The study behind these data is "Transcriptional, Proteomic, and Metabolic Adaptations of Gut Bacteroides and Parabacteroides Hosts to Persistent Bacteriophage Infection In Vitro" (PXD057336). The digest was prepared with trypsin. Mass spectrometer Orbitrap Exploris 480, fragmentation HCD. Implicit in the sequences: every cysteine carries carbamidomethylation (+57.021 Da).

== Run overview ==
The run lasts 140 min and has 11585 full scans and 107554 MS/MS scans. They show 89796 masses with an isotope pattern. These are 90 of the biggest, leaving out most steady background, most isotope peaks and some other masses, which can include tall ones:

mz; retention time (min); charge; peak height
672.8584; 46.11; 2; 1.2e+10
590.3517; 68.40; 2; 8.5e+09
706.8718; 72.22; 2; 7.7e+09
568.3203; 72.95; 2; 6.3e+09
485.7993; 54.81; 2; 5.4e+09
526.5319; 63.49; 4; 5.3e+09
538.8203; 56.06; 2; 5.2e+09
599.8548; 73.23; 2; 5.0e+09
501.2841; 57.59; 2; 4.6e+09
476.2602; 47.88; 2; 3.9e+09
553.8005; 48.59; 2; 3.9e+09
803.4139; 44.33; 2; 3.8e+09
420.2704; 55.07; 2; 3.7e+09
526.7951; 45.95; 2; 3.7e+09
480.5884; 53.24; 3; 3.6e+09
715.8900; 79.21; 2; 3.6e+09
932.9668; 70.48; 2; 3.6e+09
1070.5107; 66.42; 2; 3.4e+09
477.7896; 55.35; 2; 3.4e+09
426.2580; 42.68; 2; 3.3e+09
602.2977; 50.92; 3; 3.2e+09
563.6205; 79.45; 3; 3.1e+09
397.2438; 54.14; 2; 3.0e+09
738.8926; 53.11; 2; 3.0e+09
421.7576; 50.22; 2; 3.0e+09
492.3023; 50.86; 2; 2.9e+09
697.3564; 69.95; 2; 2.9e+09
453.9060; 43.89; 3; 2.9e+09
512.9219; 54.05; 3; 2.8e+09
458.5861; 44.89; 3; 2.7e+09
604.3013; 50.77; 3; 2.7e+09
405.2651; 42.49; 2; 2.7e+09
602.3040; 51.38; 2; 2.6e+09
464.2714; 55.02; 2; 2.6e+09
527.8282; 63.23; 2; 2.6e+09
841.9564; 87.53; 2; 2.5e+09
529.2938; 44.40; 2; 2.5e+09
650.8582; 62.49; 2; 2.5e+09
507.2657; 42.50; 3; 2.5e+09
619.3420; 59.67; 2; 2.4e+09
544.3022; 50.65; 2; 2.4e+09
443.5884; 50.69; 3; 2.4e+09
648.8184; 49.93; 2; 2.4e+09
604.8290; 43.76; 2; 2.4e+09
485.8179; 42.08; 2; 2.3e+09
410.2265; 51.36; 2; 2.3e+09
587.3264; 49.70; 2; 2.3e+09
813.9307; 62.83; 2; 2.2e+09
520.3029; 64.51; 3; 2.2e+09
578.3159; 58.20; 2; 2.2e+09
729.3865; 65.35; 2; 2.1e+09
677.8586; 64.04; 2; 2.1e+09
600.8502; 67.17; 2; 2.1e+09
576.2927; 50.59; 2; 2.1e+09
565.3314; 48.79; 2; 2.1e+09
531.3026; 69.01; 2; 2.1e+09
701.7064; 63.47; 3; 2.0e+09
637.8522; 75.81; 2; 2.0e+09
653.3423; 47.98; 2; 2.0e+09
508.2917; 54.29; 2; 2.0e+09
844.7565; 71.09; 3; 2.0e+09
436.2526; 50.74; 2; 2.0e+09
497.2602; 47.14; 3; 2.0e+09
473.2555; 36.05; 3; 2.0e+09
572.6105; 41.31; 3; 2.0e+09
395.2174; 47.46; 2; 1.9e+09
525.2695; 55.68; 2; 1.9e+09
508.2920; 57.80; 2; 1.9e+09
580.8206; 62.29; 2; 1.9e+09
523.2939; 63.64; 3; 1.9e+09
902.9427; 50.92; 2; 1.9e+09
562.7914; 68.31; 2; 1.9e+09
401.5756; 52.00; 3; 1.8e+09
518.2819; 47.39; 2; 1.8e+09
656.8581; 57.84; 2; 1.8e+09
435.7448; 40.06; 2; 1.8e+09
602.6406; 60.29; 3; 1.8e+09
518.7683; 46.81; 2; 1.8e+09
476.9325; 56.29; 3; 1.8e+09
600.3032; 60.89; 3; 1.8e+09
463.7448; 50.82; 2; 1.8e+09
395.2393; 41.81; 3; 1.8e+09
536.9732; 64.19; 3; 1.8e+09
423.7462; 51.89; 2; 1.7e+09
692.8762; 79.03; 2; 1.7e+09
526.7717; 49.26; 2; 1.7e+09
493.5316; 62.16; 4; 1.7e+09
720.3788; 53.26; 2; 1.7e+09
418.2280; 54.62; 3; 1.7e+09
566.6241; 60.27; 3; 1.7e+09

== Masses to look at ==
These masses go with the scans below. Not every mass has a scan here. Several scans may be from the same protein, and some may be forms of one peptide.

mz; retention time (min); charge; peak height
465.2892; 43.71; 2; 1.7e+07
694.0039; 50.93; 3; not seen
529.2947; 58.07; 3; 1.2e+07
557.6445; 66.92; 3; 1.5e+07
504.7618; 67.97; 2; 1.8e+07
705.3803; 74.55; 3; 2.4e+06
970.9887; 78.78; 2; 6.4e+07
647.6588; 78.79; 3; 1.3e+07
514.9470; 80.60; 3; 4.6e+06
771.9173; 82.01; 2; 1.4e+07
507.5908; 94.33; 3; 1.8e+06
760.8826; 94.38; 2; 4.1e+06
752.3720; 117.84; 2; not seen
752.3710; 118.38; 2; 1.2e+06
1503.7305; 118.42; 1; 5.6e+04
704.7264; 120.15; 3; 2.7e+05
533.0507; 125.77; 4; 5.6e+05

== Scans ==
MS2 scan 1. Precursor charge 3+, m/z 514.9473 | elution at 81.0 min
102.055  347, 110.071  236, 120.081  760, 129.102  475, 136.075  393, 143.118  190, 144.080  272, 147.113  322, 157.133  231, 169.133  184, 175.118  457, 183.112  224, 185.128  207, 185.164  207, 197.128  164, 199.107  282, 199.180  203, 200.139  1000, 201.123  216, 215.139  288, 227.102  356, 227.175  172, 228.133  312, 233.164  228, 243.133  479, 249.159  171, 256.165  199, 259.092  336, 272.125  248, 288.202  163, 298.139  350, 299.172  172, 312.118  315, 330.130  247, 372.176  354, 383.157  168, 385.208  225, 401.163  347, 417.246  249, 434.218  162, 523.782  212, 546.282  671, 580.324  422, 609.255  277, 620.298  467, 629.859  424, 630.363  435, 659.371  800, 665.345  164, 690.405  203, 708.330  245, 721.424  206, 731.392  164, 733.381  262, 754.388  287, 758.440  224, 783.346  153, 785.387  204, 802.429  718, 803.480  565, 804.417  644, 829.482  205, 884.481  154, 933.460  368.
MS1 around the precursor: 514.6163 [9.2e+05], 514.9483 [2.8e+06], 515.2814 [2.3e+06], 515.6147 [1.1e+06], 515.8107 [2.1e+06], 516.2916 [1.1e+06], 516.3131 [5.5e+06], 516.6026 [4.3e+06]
Annotation:
175.118,y1 +R
417.246,y3 +LE
546.282,y4 +E
659.371,y5 +L
758.440,y6 +V
829.482,y7 +A
785.387,b8
102.055,imm. E
120.081,imm. F
Putative peptide: FVNNAPAAVLELER (confidence 45%); or FVNNAPAAVIELER (confidence 45%)
I/L variants: identical fragment masses.
Source protein: Valine--tRNA ligase (valS, A0A412YI93, Bacteroides intestinalis)

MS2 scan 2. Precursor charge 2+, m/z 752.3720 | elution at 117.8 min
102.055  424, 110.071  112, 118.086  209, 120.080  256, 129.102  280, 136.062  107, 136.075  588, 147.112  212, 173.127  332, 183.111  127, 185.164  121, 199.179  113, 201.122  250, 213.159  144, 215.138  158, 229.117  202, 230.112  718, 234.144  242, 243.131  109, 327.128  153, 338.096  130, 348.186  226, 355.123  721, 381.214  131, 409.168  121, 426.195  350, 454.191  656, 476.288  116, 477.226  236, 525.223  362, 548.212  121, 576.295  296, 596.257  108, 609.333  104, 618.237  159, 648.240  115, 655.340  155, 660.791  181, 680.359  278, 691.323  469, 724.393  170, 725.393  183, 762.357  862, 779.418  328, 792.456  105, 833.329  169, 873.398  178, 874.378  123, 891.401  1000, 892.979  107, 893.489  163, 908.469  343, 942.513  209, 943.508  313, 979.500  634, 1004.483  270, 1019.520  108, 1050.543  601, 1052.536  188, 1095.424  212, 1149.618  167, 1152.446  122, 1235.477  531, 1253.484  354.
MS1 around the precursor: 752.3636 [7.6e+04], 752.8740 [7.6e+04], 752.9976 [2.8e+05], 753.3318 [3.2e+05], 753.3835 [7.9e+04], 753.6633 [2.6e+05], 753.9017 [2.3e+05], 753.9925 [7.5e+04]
Annotation:
147.112,y1 +K
234.144,y2 +S
381.214,y3 +F
609.333,y5 +DL
680.359,y6 +A
779.418,y7 +V
908.469,y8 +E
979.500,y9 +A
1050.543,y10 +A
1149.618,y11 +V
355.123,b3 +[Gln->pyro-Glu]-QNE
454.191,b4 +V
525.223,b5 +A
596.257,b6 +A
129.102,y1-H2O
476.288,y4-H2O
338.096,b3-NH3
327.128,a3
426.195,a4
102.055,imm. E
120.080,imm. F
Putative peptide: [Gln->pyro-Glu]-QNEVAAEVADLFSK (confidence 99%)
Source protein: Valine--tRNA ligase (valS, A0A412YI93, Bacteroides intestinalis)
Another precursor seems to contribute: YDTMHGQFDGTIEADVENSK (3+, m/z 753.00): y3 348.186, y4 477.226, y5 576.295, b5 648.240, y6 691.323, y7 762.357, y8 891.401, y9 1004.483, b11 1253.484

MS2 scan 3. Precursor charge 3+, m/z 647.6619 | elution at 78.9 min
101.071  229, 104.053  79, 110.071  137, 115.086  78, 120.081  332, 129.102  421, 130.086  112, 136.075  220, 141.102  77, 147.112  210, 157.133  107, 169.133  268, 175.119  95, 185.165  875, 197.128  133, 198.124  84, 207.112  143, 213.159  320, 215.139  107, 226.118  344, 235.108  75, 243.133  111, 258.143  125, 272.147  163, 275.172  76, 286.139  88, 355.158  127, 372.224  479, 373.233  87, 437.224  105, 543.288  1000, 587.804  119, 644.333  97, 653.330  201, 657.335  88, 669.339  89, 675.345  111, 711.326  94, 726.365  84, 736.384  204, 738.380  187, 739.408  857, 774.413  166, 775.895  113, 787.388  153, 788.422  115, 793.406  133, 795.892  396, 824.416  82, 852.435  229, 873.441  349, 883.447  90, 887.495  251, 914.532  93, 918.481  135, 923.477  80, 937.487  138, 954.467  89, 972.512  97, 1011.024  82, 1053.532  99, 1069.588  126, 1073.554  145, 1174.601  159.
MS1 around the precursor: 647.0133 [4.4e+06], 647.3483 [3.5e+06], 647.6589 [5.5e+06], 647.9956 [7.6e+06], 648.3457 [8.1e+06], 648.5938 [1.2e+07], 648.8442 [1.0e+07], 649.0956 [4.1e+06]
Annotation:
175.119,y1 +R
272.147,y5^2+
739.408,y7 +PV
213.159,b2 +LV
543.288,b5 +SGW
644.333,b6 +T
185.165,a2
101.071,imm. Q
Putative peptide: LVSGWTIDDSQPVPEAAR (confidence 90%)
Source protein: Valine--tRNA ligase (valS, A0A412YI93, Bacteroides intestinalis)
Another precursor seems to contribute: VLNDKFGILDGLMTTVHSTTATQK (4+, m/z 648.34): y1 147.112, y2 275.172, y7 736.384, b7 774.413, y8 873.441, b8 887.495, y9 972.512, y10 1073.554, y11 1174.601

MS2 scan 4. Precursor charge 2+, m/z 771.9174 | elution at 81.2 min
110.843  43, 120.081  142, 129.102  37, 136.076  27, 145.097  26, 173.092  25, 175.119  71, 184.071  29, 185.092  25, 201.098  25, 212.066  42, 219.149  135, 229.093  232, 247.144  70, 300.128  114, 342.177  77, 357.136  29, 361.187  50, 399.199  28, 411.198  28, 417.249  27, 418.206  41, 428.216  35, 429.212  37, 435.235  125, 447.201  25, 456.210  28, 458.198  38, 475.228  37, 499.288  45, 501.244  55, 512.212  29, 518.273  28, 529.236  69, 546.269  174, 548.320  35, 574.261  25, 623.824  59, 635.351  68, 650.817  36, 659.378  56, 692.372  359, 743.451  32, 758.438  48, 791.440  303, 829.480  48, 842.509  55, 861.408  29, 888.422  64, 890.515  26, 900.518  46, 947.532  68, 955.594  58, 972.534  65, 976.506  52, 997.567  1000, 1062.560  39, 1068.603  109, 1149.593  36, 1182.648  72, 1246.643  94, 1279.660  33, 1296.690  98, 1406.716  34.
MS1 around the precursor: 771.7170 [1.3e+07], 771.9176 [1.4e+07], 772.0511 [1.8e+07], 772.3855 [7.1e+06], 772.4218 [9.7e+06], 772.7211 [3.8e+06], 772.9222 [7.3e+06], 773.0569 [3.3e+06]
Annotation:
175.119,y1 +R
417.249,y3 +LE
659.378,y5 +LE
758.438,y6 +V
829.480,y7 +A
900.518,y8 +A
997.567,y9 +P
499.288,y9^2+
1068.603,y10 +A
1182.648,y11 +N
1296.690,y12 +N
247.144,b2 +FV
361.187,b3 +N
475.228,b4 +N
546.269,b5 +A
1279.660,y12-NH3
458.198,b4-NH3
529.236,b5-NH3
219.149,a2
518.273,a5
300.128,internal NNA
399.199,internal VNNA
120.081,imm. F
Putative peptide: FVNNAPAAVLELER (confidence 50%); or FVNNAPAAVIELER (confidence 50%)
I/L variants: identical fragment masses.
Source protein: Valine--tRNA ligase (valS, A0A412YI93, Bacteroides intestinalis)
Another precursor seems to contribute: NNLSYTSVTSPSDGVVGSIPYR (3+, m/z 771.72): b2 229.093, b3 342.177, b4 429.212, y3 435.235, y4 548.320, y5 635.351, y6 692.372, y7 791.440, y8 890.515, y9 947.532, y10 1062.560, y11 1149.593, y12 1246.643

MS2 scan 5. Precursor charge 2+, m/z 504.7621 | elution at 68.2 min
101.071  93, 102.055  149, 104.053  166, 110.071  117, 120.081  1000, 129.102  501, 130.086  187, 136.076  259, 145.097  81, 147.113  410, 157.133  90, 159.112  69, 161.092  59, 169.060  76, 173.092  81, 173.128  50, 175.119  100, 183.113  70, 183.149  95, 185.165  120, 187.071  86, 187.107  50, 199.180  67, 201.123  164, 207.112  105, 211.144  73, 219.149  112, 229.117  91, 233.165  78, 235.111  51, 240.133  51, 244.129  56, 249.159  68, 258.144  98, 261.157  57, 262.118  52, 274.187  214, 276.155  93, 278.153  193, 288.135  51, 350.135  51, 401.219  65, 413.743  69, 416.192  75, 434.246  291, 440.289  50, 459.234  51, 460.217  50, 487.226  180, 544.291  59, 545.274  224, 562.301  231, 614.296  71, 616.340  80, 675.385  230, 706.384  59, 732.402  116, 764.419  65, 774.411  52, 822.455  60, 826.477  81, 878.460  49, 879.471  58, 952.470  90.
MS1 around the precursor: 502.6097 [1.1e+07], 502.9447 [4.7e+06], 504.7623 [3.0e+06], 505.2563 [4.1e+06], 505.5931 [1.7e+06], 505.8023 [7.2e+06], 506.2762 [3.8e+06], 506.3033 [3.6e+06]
Annotation:
147.113,y1 +K
278.153,y2 +M
434.246,y4 +GV
562.301,y5 +Q
675.385,y6 +L
822.455,y7 +F
879.471,y8 +G
187.071,b2 +EG
129.102,y1-H2O
130.086,y1-NH3
545.274,y5-NH3
169.060,b2-H2O
614.296,b6-H2O
102.055,a1
233.165,internal FL-CO
261.157,internal FL
288.135,internal GVM
416.192,internal QGVM
101.071,imm. Q
104.053,imm. M
120.081,imm. F
Putative peptide: EGFLQGVMK (confidence 99%)
Source protein: Valine--tRNA ligase (valS, A0A412YI93, Bacteroides intestinalis)

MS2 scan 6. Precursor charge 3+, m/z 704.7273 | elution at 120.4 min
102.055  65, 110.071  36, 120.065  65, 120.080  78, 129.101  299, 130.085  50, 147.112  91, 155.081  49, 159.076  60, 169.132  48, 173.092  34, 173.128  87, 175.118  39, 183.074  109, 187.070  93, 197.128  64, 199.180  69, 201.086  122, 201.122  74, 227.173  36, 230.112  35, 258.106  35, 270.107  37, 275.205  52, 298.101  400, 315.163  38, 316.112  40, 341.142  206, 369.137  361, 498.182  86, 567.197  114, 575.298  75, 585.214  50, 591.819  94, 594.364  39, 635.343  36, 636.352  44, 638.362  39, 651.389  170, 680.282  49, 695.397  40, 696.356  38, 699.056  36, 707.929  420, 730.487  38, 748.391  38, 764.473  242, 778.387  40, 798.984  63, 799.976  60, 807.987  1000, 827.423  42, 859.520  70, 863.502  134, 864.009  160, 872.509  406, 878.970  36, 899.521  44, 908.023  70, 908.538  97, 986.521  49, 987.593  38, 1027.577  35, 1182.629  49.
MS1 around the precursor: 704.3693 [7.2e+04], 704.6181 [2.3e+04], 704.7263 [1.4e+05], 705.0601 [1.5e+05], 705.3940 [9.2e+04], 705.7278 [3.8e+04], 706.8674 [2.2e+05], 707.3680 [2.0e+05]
Annotation:
147.112,y1 +K
275.205,y2 +K
730.487,y7
859.520,y8 +E
594.364,y11^2+ +SLK
651.389,y12^2+ +N
707.929,y13^2+ +I
764.473,y14^2+ +I
807.987,y15^2+ +S
872.509,y16^2+ +E
908.023,y17^2+ +A
183.074,b2 +[Gln->pyro-Glu]-QA
298.101,b3 +D
369.137,b4 +A
498.182,b5 +E
585.214,b6 +S
827.423,b16^2+
129.101,y1-H2O
130.085,y1-NH3
798.984,y15-H2O^2+
863.502,y16-H2O^2+
864.009,y16-NH3^2+
899.521,y17-NH3^2+
567.197,b6-H2O
680.282,b7-H2O
155.081,a2
270.107,a3
341.142,a4
699.056,parent-NH3^3+
159.076,internal AD-CO
173.092,internal AE-CO
173.128,internal SI-CO
187.070,internal AD
199.180,internal II-CO
201.086,internal AE
201.122,internal SI
227.173,internal II
258.106,internal ADA
315.163,internal INS
316.112,internal DAE
102.055,imm. E
Putative peptide: [Gln->pyro-Glu]-QADAESIINSLKESIAALKK (confidence 90%)
Source protein: Valine--tRNA ligase (valS, A0A412YI93, Bacteroides intestinalis)

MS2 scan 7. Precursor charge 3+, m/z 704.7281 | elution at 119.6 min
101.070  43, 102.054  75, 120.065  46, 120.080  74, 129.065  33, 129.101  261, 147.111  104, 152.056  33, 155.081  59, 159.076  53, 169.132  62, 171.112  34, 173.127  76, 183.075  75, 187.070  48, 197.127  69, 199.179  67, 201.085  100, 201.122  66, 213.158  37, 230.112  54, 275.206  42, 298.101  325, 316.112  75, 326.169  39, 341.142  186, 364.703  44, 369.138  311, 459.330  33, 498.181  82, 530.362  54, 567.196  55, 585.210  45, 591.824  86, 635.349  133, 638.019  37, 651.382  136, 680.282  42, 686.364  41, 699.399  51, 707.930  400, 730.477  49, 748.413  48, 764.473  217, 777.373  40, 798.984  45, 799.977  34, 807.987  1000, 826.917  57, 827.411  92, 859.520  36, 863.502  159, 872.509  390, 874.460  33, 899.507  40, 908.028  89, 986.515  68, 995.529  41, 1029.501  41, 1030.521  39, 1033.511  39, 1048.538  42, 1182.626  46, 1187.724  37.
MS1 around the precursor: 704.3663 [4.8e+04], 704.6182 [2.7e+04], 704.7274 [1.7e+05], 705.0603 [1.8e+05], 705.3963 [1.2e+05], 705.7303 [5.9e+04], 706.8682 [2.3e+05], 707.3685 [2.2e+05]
Same precursor as scan 6. The peaks in common include that scan's y7, y8, y12^2+, y13^2+, y14^2+, y15^2+, y16^2+ and y17^2+.
Annotation:
147.111,y1 +K
275.206,y2 +K
459.330,y4 +AL
530.362,y5 +A
730.477,y7 +SI
859.520,y8 +E
1187.724,y11 +SLK
651.382,y12^2+ +N
707.930,y13^2+ +I
764.473,y14^2+ +I
807.987,y15^2+ +S
872.509,y16^2+ +E
908.028,y17^2+ +A
183.075,b2 +[Gln->pyro-Glu]-QA
298.101,b3 +D
369.138,b4 +A
498.181,b5 +E
585.210,b6 +S
827.411,b16^2+
129.101,y1-H2O
798.984,y15-H2O^2+
863.502,y16-H2O^2+
899.507,y17-NH3^2+
567.196,b6-H2O
680.282,b7-H2O
155.081,a2
341.142,a4
159.076,internal AD-CO
173.127,internal SI-CO
187.070,internal AD
201.085,internal AE
201.122,internal SI
316.112,internal DAE
101.070,imm. Q
102.054,imm. E
Putative peptide: [Gln->pyro-Glu]-QADAESIINSLKESIAALKK (confidence 90%)
Source protein: Valine--tRNA ligase (valS, A0A412YI93, Bacteroides intestinalis)

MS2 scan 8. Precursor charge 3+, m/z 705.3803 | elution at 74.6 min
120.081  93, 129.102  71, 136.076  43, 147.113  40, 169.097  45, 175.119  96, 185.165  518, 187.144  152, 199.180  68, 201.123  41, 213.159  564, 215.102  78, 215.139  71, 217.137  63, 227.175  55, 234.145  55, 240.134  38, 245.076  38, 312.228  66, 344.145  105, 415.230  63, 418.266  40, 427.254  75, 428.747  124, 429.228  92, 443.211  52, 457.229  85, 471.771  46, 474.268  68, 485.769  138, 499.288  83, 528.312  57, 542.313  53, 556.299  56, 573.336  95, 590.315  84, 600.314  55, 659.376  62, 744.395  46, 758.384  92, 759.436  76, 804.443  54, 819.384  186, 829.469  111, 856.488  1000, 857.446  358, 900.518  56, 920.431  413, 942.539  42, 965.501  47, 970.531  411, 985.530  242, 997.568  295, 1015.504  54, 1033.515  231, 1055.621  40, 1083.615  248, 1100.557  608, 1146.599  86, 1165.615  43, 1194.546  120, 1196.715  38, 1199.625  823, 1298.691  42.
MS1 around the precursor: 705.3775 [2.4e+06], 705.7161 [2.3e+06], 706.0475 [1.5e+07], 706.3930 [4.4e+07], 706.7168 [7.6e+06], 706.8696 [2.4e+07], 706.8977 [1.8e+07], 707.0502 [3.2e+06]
Annotation:
175.119,y1 +R
659.376,y5
900.518,y8 +AAV
997.568,y9 +P
499.288,y9^2+
201.123,b2 +LS
1165.615,y11-NH3
120.081,imm. F
Putative peptide: LSNEKFVNNAPAAVLELER (confidence 45%); or LSNEKFVNNAPAAVIELER (confidence 45%)
I/L variants: identical fragment masses.
Source protein: Valine--tRNA ligase (valS, A0A412YI93, Bacteroides intestinalis)
Another precursor seems to contribute: LDRNTTGVLLLTNDGDLASK (3+, m/z 706.05): y1 147.113, y2 234.145, y4 418.266, y6 590.315, b5 600.314, b7 758.384, y8 819.384, b8 857.446, y9 920.431, b9 970.531, y10 1033.515, b10 1083.615, y11 1146.599

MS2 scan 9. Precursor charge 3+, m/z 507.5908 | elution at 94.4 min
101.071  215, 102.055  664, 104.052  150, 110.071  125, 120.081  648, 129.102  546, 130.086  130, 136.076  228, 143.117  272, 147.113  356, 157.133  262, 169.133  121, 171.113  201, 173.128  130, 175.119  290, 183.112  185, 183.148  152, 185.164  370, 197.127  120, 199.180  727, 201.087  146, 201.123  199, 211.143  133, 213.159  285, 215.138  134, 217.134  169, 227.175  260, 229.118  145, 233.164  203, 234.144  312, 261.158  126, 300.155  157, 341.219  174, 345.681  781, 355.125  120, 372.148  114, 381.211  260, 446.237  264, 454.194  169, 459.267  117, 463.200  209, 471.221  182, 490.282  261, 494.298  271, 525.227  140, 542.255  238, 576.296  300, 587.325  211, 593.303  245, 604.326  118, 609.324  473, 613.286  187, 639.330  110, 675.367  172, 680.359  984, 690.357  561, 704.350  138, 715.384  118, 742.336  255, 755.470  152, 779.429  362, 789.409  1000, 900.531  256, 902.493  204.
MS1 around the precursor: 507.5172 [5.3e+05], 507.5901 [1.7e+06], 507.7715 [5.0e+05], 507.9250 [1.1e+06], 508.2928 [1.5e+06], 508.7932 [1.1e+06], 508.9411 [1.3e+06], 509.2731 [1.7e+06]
Relative to scan 2, this peptide measures about 17.02 Da heavier. Shared peaks include scan 2's y1, y2, y3, y5, y6 and y7. Moved by the same mass: scan 2's b3 to 372.148, b4 to 471.221, b5 to 542.255, b6 to 613.286.
Annotation:
147.113,y1 +K
234.144,y2 +S
381.211,y3 +F
494.298,y4 +L
609.324,y5 +D
680.359,y6 +A
779.429,y7 +V
372.148,b3 +QNE
471.221,b4 +V
542.255,b5 +A
613.286,b6 +A
742.336,b7 +E
129.102,y1-H2O
130.086,y1-NH3
355.125,b3-NH3
454.194,b4-NH3
525.227,b5-NH3
101.071,a1
300.155,internal EVA
102.055,imm. E
120.081,imm. F
Putative peptide: QNEVAAEVADLFSK (confidence 99%)
Source protein: Valine--tRNA ligase (valS, A0A412YI93, Bacteroides intestinalis)
Another precursor seems to contribute: IINVLGSDGK (2+, m/z 508.29): b2 227.175, b3 341.219, y6 576.296, y7 675.367, y8 789.409, y9 902.493

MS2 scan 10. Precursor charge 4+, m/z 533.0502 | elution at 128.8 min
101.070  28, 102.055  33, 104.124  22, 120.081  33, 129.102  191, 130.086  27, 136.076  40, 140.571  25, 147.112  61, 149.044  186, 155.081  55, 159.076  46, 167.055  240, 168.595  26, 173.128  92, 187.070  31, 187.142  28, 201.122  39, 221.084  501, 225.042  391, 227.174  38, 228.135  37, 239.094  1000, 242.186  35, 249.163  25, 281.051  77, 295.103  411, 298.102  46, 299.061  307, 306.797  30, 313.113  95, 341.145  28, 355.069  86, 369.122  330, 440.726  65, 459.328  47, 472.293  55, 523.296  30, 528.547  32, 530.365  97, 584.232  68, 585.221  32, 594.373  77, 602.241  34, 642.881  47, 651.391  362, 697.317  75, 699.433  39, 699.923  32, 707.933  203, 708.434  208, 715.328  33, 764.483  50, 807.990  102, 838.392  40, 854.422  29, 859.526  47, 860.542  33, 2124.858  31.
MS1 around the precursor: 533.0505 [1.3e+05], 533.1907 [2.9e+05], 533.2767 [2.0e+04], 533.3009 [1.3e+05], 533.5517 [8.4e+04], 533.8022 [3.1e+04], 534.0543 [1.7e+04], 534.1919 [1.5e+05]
Against scan 7, the neutral mass is about 17.01 Da heavier. Recurring here: that scan's y1, y4, y5, y8, y12^2+, y13^2+, y14^2+ and y15^2+.
Annotation:
147.112,y1 +K
459.328,y4 +ALK
530.365,y5 +A
859.526,y8 +ESI
594.373,y11^2+ +SLK
651.391,y12^2+ +N
707.933,y13^2+ +I
472.293,y13^3+
764.483,y14^2+ +I
807.990,y15^2+ +S
602.241,b6
715.328,b7 +I
129.102,y1-H2O
130.086,y1-NH3
642.881,y12-NH3^2+
298.102,b3-NH3
584.232,b6-H2O
585.221,b6-NH3
697.317,b7-H2O
101.070,a1
528.547,parent-H2O^4+
102.055,imm. E
708.434,y13^2+ iso1
Putative peptide: QADAESIINSLKESIAALKK (confidence 90%)
Source protein: Valine--tRNA ligase (valS, A0A412YI93, Bacteroides intestinalis)

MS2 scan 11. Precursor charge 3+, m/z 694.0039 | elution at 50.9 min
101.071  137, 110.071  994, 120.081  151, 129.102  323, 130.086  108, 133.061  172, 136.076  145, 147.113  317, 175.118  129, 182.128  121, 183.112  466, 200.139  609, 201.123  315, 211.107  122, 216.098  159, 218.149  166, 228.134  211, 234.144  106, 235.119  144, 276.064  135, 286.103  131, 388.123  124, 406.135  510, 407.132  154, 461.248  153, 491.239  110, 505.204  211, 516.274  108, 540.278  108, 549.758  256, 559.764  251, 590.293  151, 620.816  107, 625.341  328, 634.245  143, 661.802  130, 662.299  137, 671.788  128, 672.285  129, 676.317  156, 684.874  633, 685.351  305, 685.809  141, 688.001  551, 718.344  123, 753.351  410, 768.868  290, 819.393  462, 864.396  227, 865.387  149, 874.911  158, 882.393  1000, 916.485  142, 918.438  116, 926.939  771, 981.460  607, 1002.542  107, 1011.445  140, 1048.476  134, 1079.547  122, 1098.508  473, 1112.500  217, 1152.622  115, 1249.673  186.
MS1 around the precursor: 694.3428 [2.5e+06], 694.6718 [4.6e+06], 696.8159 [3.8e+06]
Annotation:
147.113,y1 +K
218.149,y2 +A
183.112,y3^2+ +F
1098.508,y9
549.758,y9^2+
661.802,y11^2+ +SH
718.344,y12^2+ +L
768.868,y13^2+ +T
819.393,y14^2+ +T
926.939,y16^2+ +SQ
228.134,b2 +QV
1079.547,b10
540.278,b10^2+
129.102,y1-H2O
130.086,y1-NH3
201.123,y2-NH3
874.911,y15-NH3^2+
211.107,b2-NH3
101.071,a1
200.139,a2
688.001,parent-H2O^3+
216.098,internal SQ
235.119,internal HP
110.071,imm. H
120.081,imm. F
136.076,imm. Y
662.299,y11^2+ iso1
Putative peptide: QVSQTTLSHPQYEESFAK (confidence 99%)
Source protein: SDR family NAD(P)-dependent oxidoreductase (DWW10_13700, A0A412Y4I6, Bacteroides intestinalis)

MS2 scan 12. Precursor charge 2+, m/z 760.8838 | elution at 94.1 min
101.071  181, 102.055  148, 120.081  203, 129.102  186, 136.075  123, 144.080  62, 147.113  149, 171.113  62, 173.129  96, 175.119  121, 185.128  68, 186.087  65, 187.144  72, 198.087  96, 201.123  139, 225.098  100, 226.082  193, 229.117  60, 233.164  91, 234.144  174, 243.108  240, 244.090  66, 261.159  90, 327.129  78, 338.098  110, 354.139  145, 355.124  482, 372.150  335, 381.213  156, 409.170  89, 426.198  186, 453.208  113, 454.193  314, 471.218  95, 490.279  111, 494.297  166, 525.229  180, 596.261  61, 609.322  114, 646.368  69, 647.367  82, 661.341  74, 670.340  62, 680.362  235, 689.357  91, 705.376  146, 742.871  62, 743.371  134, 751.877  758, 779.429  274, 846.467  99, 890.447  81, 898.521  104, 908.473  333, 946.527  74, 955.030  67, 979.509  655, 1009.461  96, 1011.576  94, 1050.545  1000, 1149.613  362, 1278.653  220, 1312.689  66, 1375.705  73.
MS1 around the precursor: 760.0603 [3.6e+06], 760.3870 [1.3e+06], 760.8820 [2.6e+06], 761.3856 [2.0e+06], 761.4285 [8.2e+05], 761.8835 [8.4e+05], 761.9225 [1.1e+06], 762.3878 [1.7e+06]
Same neutral mass as scan 9, in a different charge state and at about the same time. The peaks in common include that scan's b4, y1, y2, y3, y4, y5, y6 and y7.
Annotation:
147.113,y1 +K
234.144,y2 +S
381.213,y3 +F
494.297,y4 +L
609.322,y5 +D
680.362,y6 +A
779.429,y7 +V
908.473,y8 +E
979.509,y9 +A
1050.545,y10 +A
1149.613,y11 +V
1278.653,y12 +E
243.108,b2 +QN
372.150,b3 +E
471.218,b4 +V
129.102,y1-H2O
225.098,b2-H2O
226.082,b2-NH3
354.139,b3-H2O
355.124,b3-NH3
453.208,b4-H2O
454.193,b4-NH3
525.229,b5-NH3
596.261,b6-NH3
1009.461,b10-H2O
101.071,a1
751.877,parent-H2O^2+
171.113,internal VA
201.123,internal EV-CO
229.117,internal EV
233.164,internal LF-CO
261.159,internal LF
102.055,imm. E
120.081,imm. F
Putative peptide: QNEVAAEVADLFSK (confidence 99%)
Source protein: Valine--tRNA ligase (valS, A0A412YI93, Bacteroides intestinalis)

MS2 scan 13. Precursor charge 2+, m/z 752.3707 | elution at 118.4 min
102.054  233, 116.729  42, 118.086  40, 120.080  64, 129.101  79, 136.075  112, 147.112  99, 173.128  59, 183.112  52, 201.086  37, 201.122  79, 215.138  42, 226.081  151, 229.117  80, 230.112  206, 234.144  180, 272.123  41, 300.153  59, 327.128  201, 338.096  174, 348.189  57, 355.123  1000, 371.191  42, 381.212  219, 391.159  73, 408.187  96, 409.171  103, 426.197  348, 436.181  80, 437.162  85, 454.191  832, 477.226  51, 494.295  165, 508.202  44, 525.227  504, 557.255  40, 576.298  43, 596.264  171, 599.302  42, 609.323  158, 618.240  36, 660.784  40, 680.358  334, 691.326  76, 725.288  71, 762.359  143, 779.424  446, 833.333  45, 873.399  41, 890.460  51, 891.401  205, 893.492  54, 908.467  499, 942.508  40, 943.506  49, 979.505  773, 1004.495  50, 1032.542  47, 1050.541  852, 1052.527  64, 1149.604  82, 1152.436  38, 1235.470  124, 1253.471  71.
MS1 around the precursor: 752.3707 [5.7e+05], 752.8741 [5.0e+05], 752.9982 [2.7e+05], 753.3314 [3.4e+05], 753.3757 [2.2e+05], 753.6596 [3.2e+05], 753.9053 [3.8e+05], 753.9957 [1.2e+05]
Same precursor as scan 2. The peaks in common include scan 2's y3, y5, y6, y7, y8, y9, y10 and y11.
Annotation:
147.112,y1 +K
234.144,y2 +S
381.212,y3 +F
494.295,y4 +L
609.323,y5 +D
680.358,y6 +A
779.424,y7 +V
908.467,y8 +E
979.505,y9 +A
1050.541,y10 +A
1149.604,y11 +V
226.081,b2 +[Gln->pyro-Glu]-QN
355.123,b3 +E
454.191,b4 +V
525.227,b5 +A
596.264,b6 +A
129.101,y1-H2O
890.460,y8-H2O
338.096,b3-NH3
436.181,b4-H2O
437.162,b4-NH3
508.202,b5-NH3
327.128,a3
426.197,a4
201.086,internal AE
201.122,internal EV-CO
229.117,internal EV
272.123,internal AAE
300.153,internal EVA
371.191,internal EVAA
102.054,imm. E
120.080,imm. F
Putative peptide: [Gln->pyro-Glu]-QNEVAAEVADLFSK (confidence 99%)
Source protein: Valine--tRNA ligase (valS, A0A412YI93, Bacteroides intestinalis)
Another precursor seems to contribute: YDTMHGQFDGTIEADVENSK (3+, m/z 753.00): y3 348.189, y4 477.226, y5 576.298, y6 691.326, y7 762.359, y8 891.401, b10 1152.436

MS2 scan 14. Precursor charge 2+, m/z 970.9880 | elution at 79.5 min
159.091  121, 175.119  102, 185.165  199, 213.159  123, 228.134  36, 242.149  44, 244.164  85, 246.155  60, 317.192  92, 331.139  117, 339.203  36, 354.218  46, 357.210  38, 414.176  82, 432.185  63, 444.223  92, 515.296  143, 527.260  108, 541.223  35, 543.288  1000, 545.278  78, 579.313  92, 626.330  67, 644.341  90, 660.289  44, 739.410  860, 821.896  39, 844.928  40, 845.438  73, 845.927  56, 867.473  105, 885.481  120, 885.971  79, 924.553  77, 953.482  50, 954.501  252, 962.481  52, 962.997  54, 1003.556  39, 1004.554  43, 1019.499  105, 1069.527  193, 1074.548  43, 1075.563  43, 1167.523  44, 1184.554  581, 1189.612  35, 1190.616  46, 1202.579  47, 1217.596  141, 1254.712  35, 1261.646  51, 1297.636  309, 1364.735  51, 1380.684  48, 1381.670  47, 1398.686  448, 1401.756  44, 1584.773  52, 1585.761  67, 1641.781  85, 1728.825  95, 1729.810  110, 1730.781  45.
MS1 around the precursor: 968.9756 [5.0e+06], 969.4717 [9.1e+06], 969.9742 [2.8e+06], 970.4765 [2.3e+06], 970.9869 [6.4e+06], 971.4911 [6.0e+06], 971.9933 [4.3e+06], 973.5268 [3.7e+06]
The same neutral mass as scan 3, in a different charge state. The peaks in common include that scan's b2, b5, b6, y1 and y7.
Annotation:
175.119,y1 +R
246.155,y2 +A
317.192,y3 +A
739.410,y7
867.473,y8 +Q
954.501,y9 +S
1069.527,y10 +D
1184.554,y11 +D
1297.636,y12 +I
1584.773,y14 +WT
1641.781,y15 +G
1728.825,y16 +S
213.159,b2 +LV
357.210,b4 +SG
543.288,b5 +W
644.341,b6 +T
1202.579,b11
1398.686,b13 +PV
1167.523,y11-NH3
339.203,b4-H2O
626.330,b6-H2O
1380.684,b13-H2O
1381.670,b13-NH3
185.165,a2
515.296,a5
962.481,parent-NH3^2+
331.139,internal SGW
432.185,internal SGWT
159.091,imm. W
Putative peptide: LVSGWTIDDSQPVPEAAR (confidence 99%)
Source protein: Valine--tRNA ligase (valS, A0A412YI93, Bacteroides intestinalis)

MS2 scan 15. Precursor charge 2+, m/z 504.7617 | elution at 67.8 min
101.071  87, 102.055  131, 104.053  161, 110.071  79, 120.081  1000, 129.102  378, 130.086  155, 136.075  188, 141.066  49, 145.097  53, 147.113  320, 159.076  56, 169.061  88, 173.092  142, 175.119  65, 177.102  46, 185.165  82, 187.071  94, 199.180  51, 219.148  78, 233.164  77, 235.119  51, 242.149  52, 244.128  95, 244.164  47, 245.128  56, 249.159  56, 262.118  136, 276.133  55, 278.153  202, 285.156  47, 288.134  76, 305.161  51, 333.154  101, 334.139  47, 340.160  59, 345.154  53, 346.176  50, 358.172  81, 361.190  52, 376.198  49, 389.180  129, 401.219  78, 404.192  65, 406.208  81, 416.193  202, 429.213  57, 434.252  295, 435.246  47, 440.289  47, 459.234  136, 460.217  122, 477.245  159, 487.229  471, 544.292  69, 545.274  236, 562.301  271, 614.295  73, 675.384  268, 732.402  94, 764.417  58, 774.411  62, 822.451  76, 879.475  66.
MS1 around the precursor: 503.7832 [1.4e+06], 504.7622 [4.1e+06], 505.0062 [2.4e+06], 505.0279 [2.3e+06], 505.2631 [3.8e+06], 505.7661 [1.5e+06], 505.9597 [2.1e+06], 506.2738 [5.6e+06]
The same precursor as scan 5 and at about the same time. Shared peaks include scan 5's b2, y1, y2, y5, y6, y7 and y8.
Annotation:
147.113,y1 +K
278.153,y2 +M
562.301,y5 +QGV
675.384,y6 +L
822.451,y7 +F
879.475,y8 +G
187.071,b2 +EG
334.139,b3 +F
129.102,y1-H2O
130.086,y1-NH3
545.274,y5-NH3
169.061,b2-H2O
429.213,b4-H2O
614.295,b6-H2O
102.055,a1
159.076,a2
242.149,internal LQ
285.156,internal QGV
416.193,internal QGVM
101.071,imm. Q
104.053,imm. M
120.081,imm. F
Putative peptide: EGFLQGVMK (confidence 99%)
Source protein: Valine--tRNA ligase (valS, A0A412YI93, Bacteroides intestinalis)

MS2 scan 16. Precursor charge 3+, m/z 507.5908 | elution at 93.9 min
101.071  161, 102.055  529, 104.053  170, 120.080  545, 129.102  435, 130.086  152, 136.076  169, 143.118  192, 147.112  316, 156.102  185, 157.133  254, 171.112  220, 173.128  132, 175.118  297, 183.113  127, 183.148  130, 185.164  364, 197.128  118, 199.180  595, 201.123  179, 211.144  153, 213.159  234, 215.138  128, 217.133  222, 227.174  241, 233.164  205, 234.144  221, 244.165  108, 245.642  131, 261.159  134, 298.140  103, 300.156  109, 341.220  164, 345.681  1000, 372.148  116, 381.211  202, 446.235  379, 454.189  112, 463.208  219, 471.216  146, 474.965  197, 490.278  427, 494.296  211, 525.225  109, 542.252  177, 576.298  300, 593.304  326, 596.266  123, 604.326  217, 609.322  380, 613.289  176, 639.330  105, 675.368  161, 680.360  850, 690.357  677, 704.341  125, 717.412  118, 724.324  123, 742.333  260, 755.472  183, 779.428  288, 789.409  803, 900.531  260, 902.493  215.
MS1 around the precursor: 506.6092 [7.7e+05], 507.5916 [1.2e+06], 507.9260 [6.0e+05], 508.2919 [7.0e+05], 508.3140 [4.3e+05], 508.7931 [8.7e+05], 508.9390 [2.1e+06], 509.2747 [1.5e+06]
Same precursor as scan 9 and at about the same time. Shared peaks include that scan's b7, y1, y2, y3, y4, y5, y6 and y7.
Annotation:
147.112,y1 +K
234.144,y2 +S
381.211,y3 +F
494.296,y4 +L
609.322,y5 +D
680.360,y6 +A
779.428,y7 +V
372.148,b3 +QNE
471.216,b4 +V
542.252,b5 +A
613.289,b6 +A
742.333,b7 +E
129.102,y1-H2O
130.086,y1-NH3
454.189,b4-NH3
525.225,b5-NH3
596.266,b6-NH3
724.324,b7-H2O
101.071,a1
300.156,internal EVA
102.055,imm. E
120.080,imm. F
Putative peptide: QNEVAAEVADLFSK (confidence 99%)
Source protein: Valine--tRNA ligase (valS, A0A412YI93, Bacteroides intestinalis)
Another precursor seems to contribute: IINVLGSDGK (2+, m/z 508.29): b2 227.174, b3 341.220, y6 576.298, y7 675.368, y8 789.409, y9 902.493

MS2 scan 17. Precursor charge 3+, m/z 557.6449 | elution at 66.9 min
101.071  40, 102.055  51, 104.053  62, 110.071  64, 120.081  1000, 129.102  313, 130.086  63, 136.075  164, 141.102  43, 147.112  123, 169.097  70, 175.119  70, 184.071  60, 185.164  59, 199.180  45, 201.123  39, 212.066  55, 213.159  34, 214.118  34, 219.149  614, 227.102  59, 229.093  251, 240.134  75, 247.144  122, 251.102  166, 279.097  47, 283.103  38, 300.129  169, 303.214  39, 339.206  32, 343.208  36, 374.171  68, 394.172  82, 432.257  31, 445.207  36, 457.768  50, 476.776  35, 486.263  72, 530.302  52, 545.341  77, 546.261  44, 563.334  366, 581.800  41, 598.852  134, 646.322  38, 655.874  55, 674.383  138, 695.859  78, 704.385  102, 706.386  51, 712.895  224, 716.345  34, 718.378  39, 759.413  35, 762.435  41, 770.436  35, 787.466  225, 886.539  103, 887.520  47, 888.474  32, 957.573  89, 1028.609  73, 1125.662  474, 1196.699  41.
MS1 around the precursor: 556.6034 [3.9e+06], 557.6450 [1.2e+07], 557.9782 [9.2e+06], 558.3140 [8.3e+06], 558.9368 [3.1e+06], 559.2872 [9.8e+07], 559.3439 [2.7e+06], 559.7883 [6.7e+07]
Annotation:
147.112,y1 +K
303.214,y2 +R
432.257,y3 +E
545.341,y4 +L
674.383,y5 +E
787.466,y6 +L
886.539,y7 +V
957.573,y8 +A
1028.609,y9 +A
1125.662,y10 +P
563.334,y10^2+
1196.699,y11 +A
598.852,y11^2+
655.874,y12^2+ +N
712.895,y13^2+ +N
762.435,y14^2+ +V
247.144,b2 +FV
546.261,b5 +NNA
129.102,y1-H2O
130.086,y1-NH3
770.436,y6-NH3
704.385,y13-NH3^2+
219.149,a2
141.102,internal AP-CO
169.097,internal AP
185.164,internal VL-CO
213.159,internal VL
214.118,internal VN
229.093,internal NN
240.134,internal APA
300.129,internal NNA
102.055,imm. E
120.081,imm. F
Putative peptide: FVNNAPAAVLELERK (confidence 50%); or FVNNAPAAVIELERK (confidence 50%)
I/L variants: identical fragment masses.
Source protein: Valine--tRNA ligase (valS, A0A412YI93, Bacteroides intestinalis)

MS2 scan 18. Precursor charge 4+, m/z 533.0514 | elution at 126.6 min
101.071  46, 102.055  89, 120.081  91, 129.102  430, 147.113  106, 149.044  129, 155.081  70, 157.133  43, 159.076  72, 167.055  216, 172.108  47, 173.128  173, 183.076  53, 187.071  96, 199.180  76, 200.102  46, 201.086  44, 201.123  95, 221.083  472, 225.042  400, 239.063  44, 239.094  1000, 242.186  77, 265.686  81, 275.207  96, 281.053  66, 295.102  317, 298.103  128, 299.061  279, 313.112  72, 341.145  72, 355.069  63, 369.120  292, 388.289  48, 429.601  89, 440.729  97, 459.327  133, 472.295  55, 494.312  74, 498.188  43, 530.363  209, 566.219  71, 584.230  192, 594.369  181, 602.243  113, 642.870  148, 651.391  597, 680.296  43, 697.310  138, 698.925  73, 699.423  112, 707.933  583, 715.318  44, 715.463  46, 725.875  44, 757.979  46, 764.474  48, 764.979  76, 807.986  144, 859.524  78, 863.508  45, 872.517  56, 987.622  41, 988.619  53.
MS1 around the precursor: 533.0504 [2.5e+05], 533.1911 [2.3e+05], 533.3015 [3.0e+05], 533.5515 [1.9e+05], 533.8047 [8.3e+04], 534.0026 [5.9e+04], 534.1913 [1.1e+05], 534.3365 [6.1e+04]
Same precursor as scan 10, but 2 min earlier. Recurring here: that scan's y5, y8, y11^2+, y12^2+, y13^2+, y13^3+, y14^2+ and y15^2+.
Annotation:
147.113,y1 +K
275.207,y2 +K
388.289,y3 +L
459.327,y4 +A
530.363,y5 +A
265.686,y5^2+
859.524,y8 +ESI
987.622,y9 +K
494.312,y9^2+
594.369,y11^2+ +SL
651.391,y12^2+ +N
707.933,y13^2+ +I
472.295,y13^3+
764.474,y14^2+ +I
807.986,y15^2+ +S
872.517,y16^2+ +E
200.102,b2 +QA
602.243,b6
715.318,b7 +I
129.102,y1-H2O
642.870,y12-NH3^2+
698.925,y13-H2O^2+
699.423,y13-NH3^2+
863.508,y16-H2O^2+
183.076,b2-NH3
298.103,b3-NH3
498.188,b5-NH3
584.230,b6-H2O
697.310,b7-H2O
101.071,a1
172.108,a2
159.076,internal AD-CO
173.128,internal SI-CO
187.071,internal AD
201.086,internal AE
201.123,internal SI
242.186,internal LK
102.055,imm. E
764.979,y14^2+ iso1
Putative peptide: QADAESIINSLKESIAALKK (confidence 99%)
Source protein: Valine--tRNA ligase (valS, A0A412YI93, Bacteroides intestinalis)

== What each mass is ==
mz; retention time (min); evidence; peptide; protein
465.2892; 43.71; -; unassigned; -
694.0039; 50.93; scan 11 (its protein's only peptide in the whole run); QVSQTTLSHPQYEESFAK; SDR family NAD(P)-dependent oxidoreductase (A0A412Y4I6) (rests on one peptide)
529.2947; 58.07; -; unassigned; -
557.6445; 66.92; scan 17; FVNNAPAAVLELERK (I or L uncertain); valS
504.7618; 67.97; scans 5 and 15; EGFLQGVMK; valS
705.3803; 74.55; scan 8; LSNEKFVNNAPAAVLELER (I or L uncertain); valS
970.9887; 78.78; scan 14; LVSGWTIDDSQPVPEAAR; valS
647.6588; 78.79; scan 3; LVSGWTIDDSQPVPEAAR; valS
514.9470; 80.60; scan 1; FVNNAPAAVLELER (I or L uncertain); valS
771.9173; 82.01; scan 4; FVNNAPAAVLELER (I or L uncertain); valS
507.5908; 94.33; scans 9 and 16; QNEVAAEVADLFSK; valS
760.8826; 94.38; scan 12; QNEVAAEVADLFSK; valS
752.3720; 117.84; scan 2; [Gln->pyro-Glu]-QNEVAAEVADLFSK; valS
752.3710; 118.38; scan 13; [Gln->pyro-Glu]-QNEVAAEVADLFSK; valS
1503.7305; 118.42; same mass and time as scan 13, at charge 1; [Gln->pyro-Glu]-QNEVAAEVADLFSK; valS
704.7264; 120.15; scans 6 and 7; [Gln->pyro-Glu]-QADAESIINSLKESIAALKK; valS
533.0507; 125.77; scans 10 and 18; QADAESIINSLKESIAALKK; valS

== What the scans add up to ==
- Scans 1, 2, 3, 4, 5, 6, 7, 8, 9, 10, 12, 13, 14, 15, 16, 17 and 18: 7 peptides of Valine--tRNA ligase (valS, A0A412YI93, Bacteroides intestinalis). These scans cover residues 594-611, 621-634, 826-834, 836-855 and 857-876 of its 877 residues.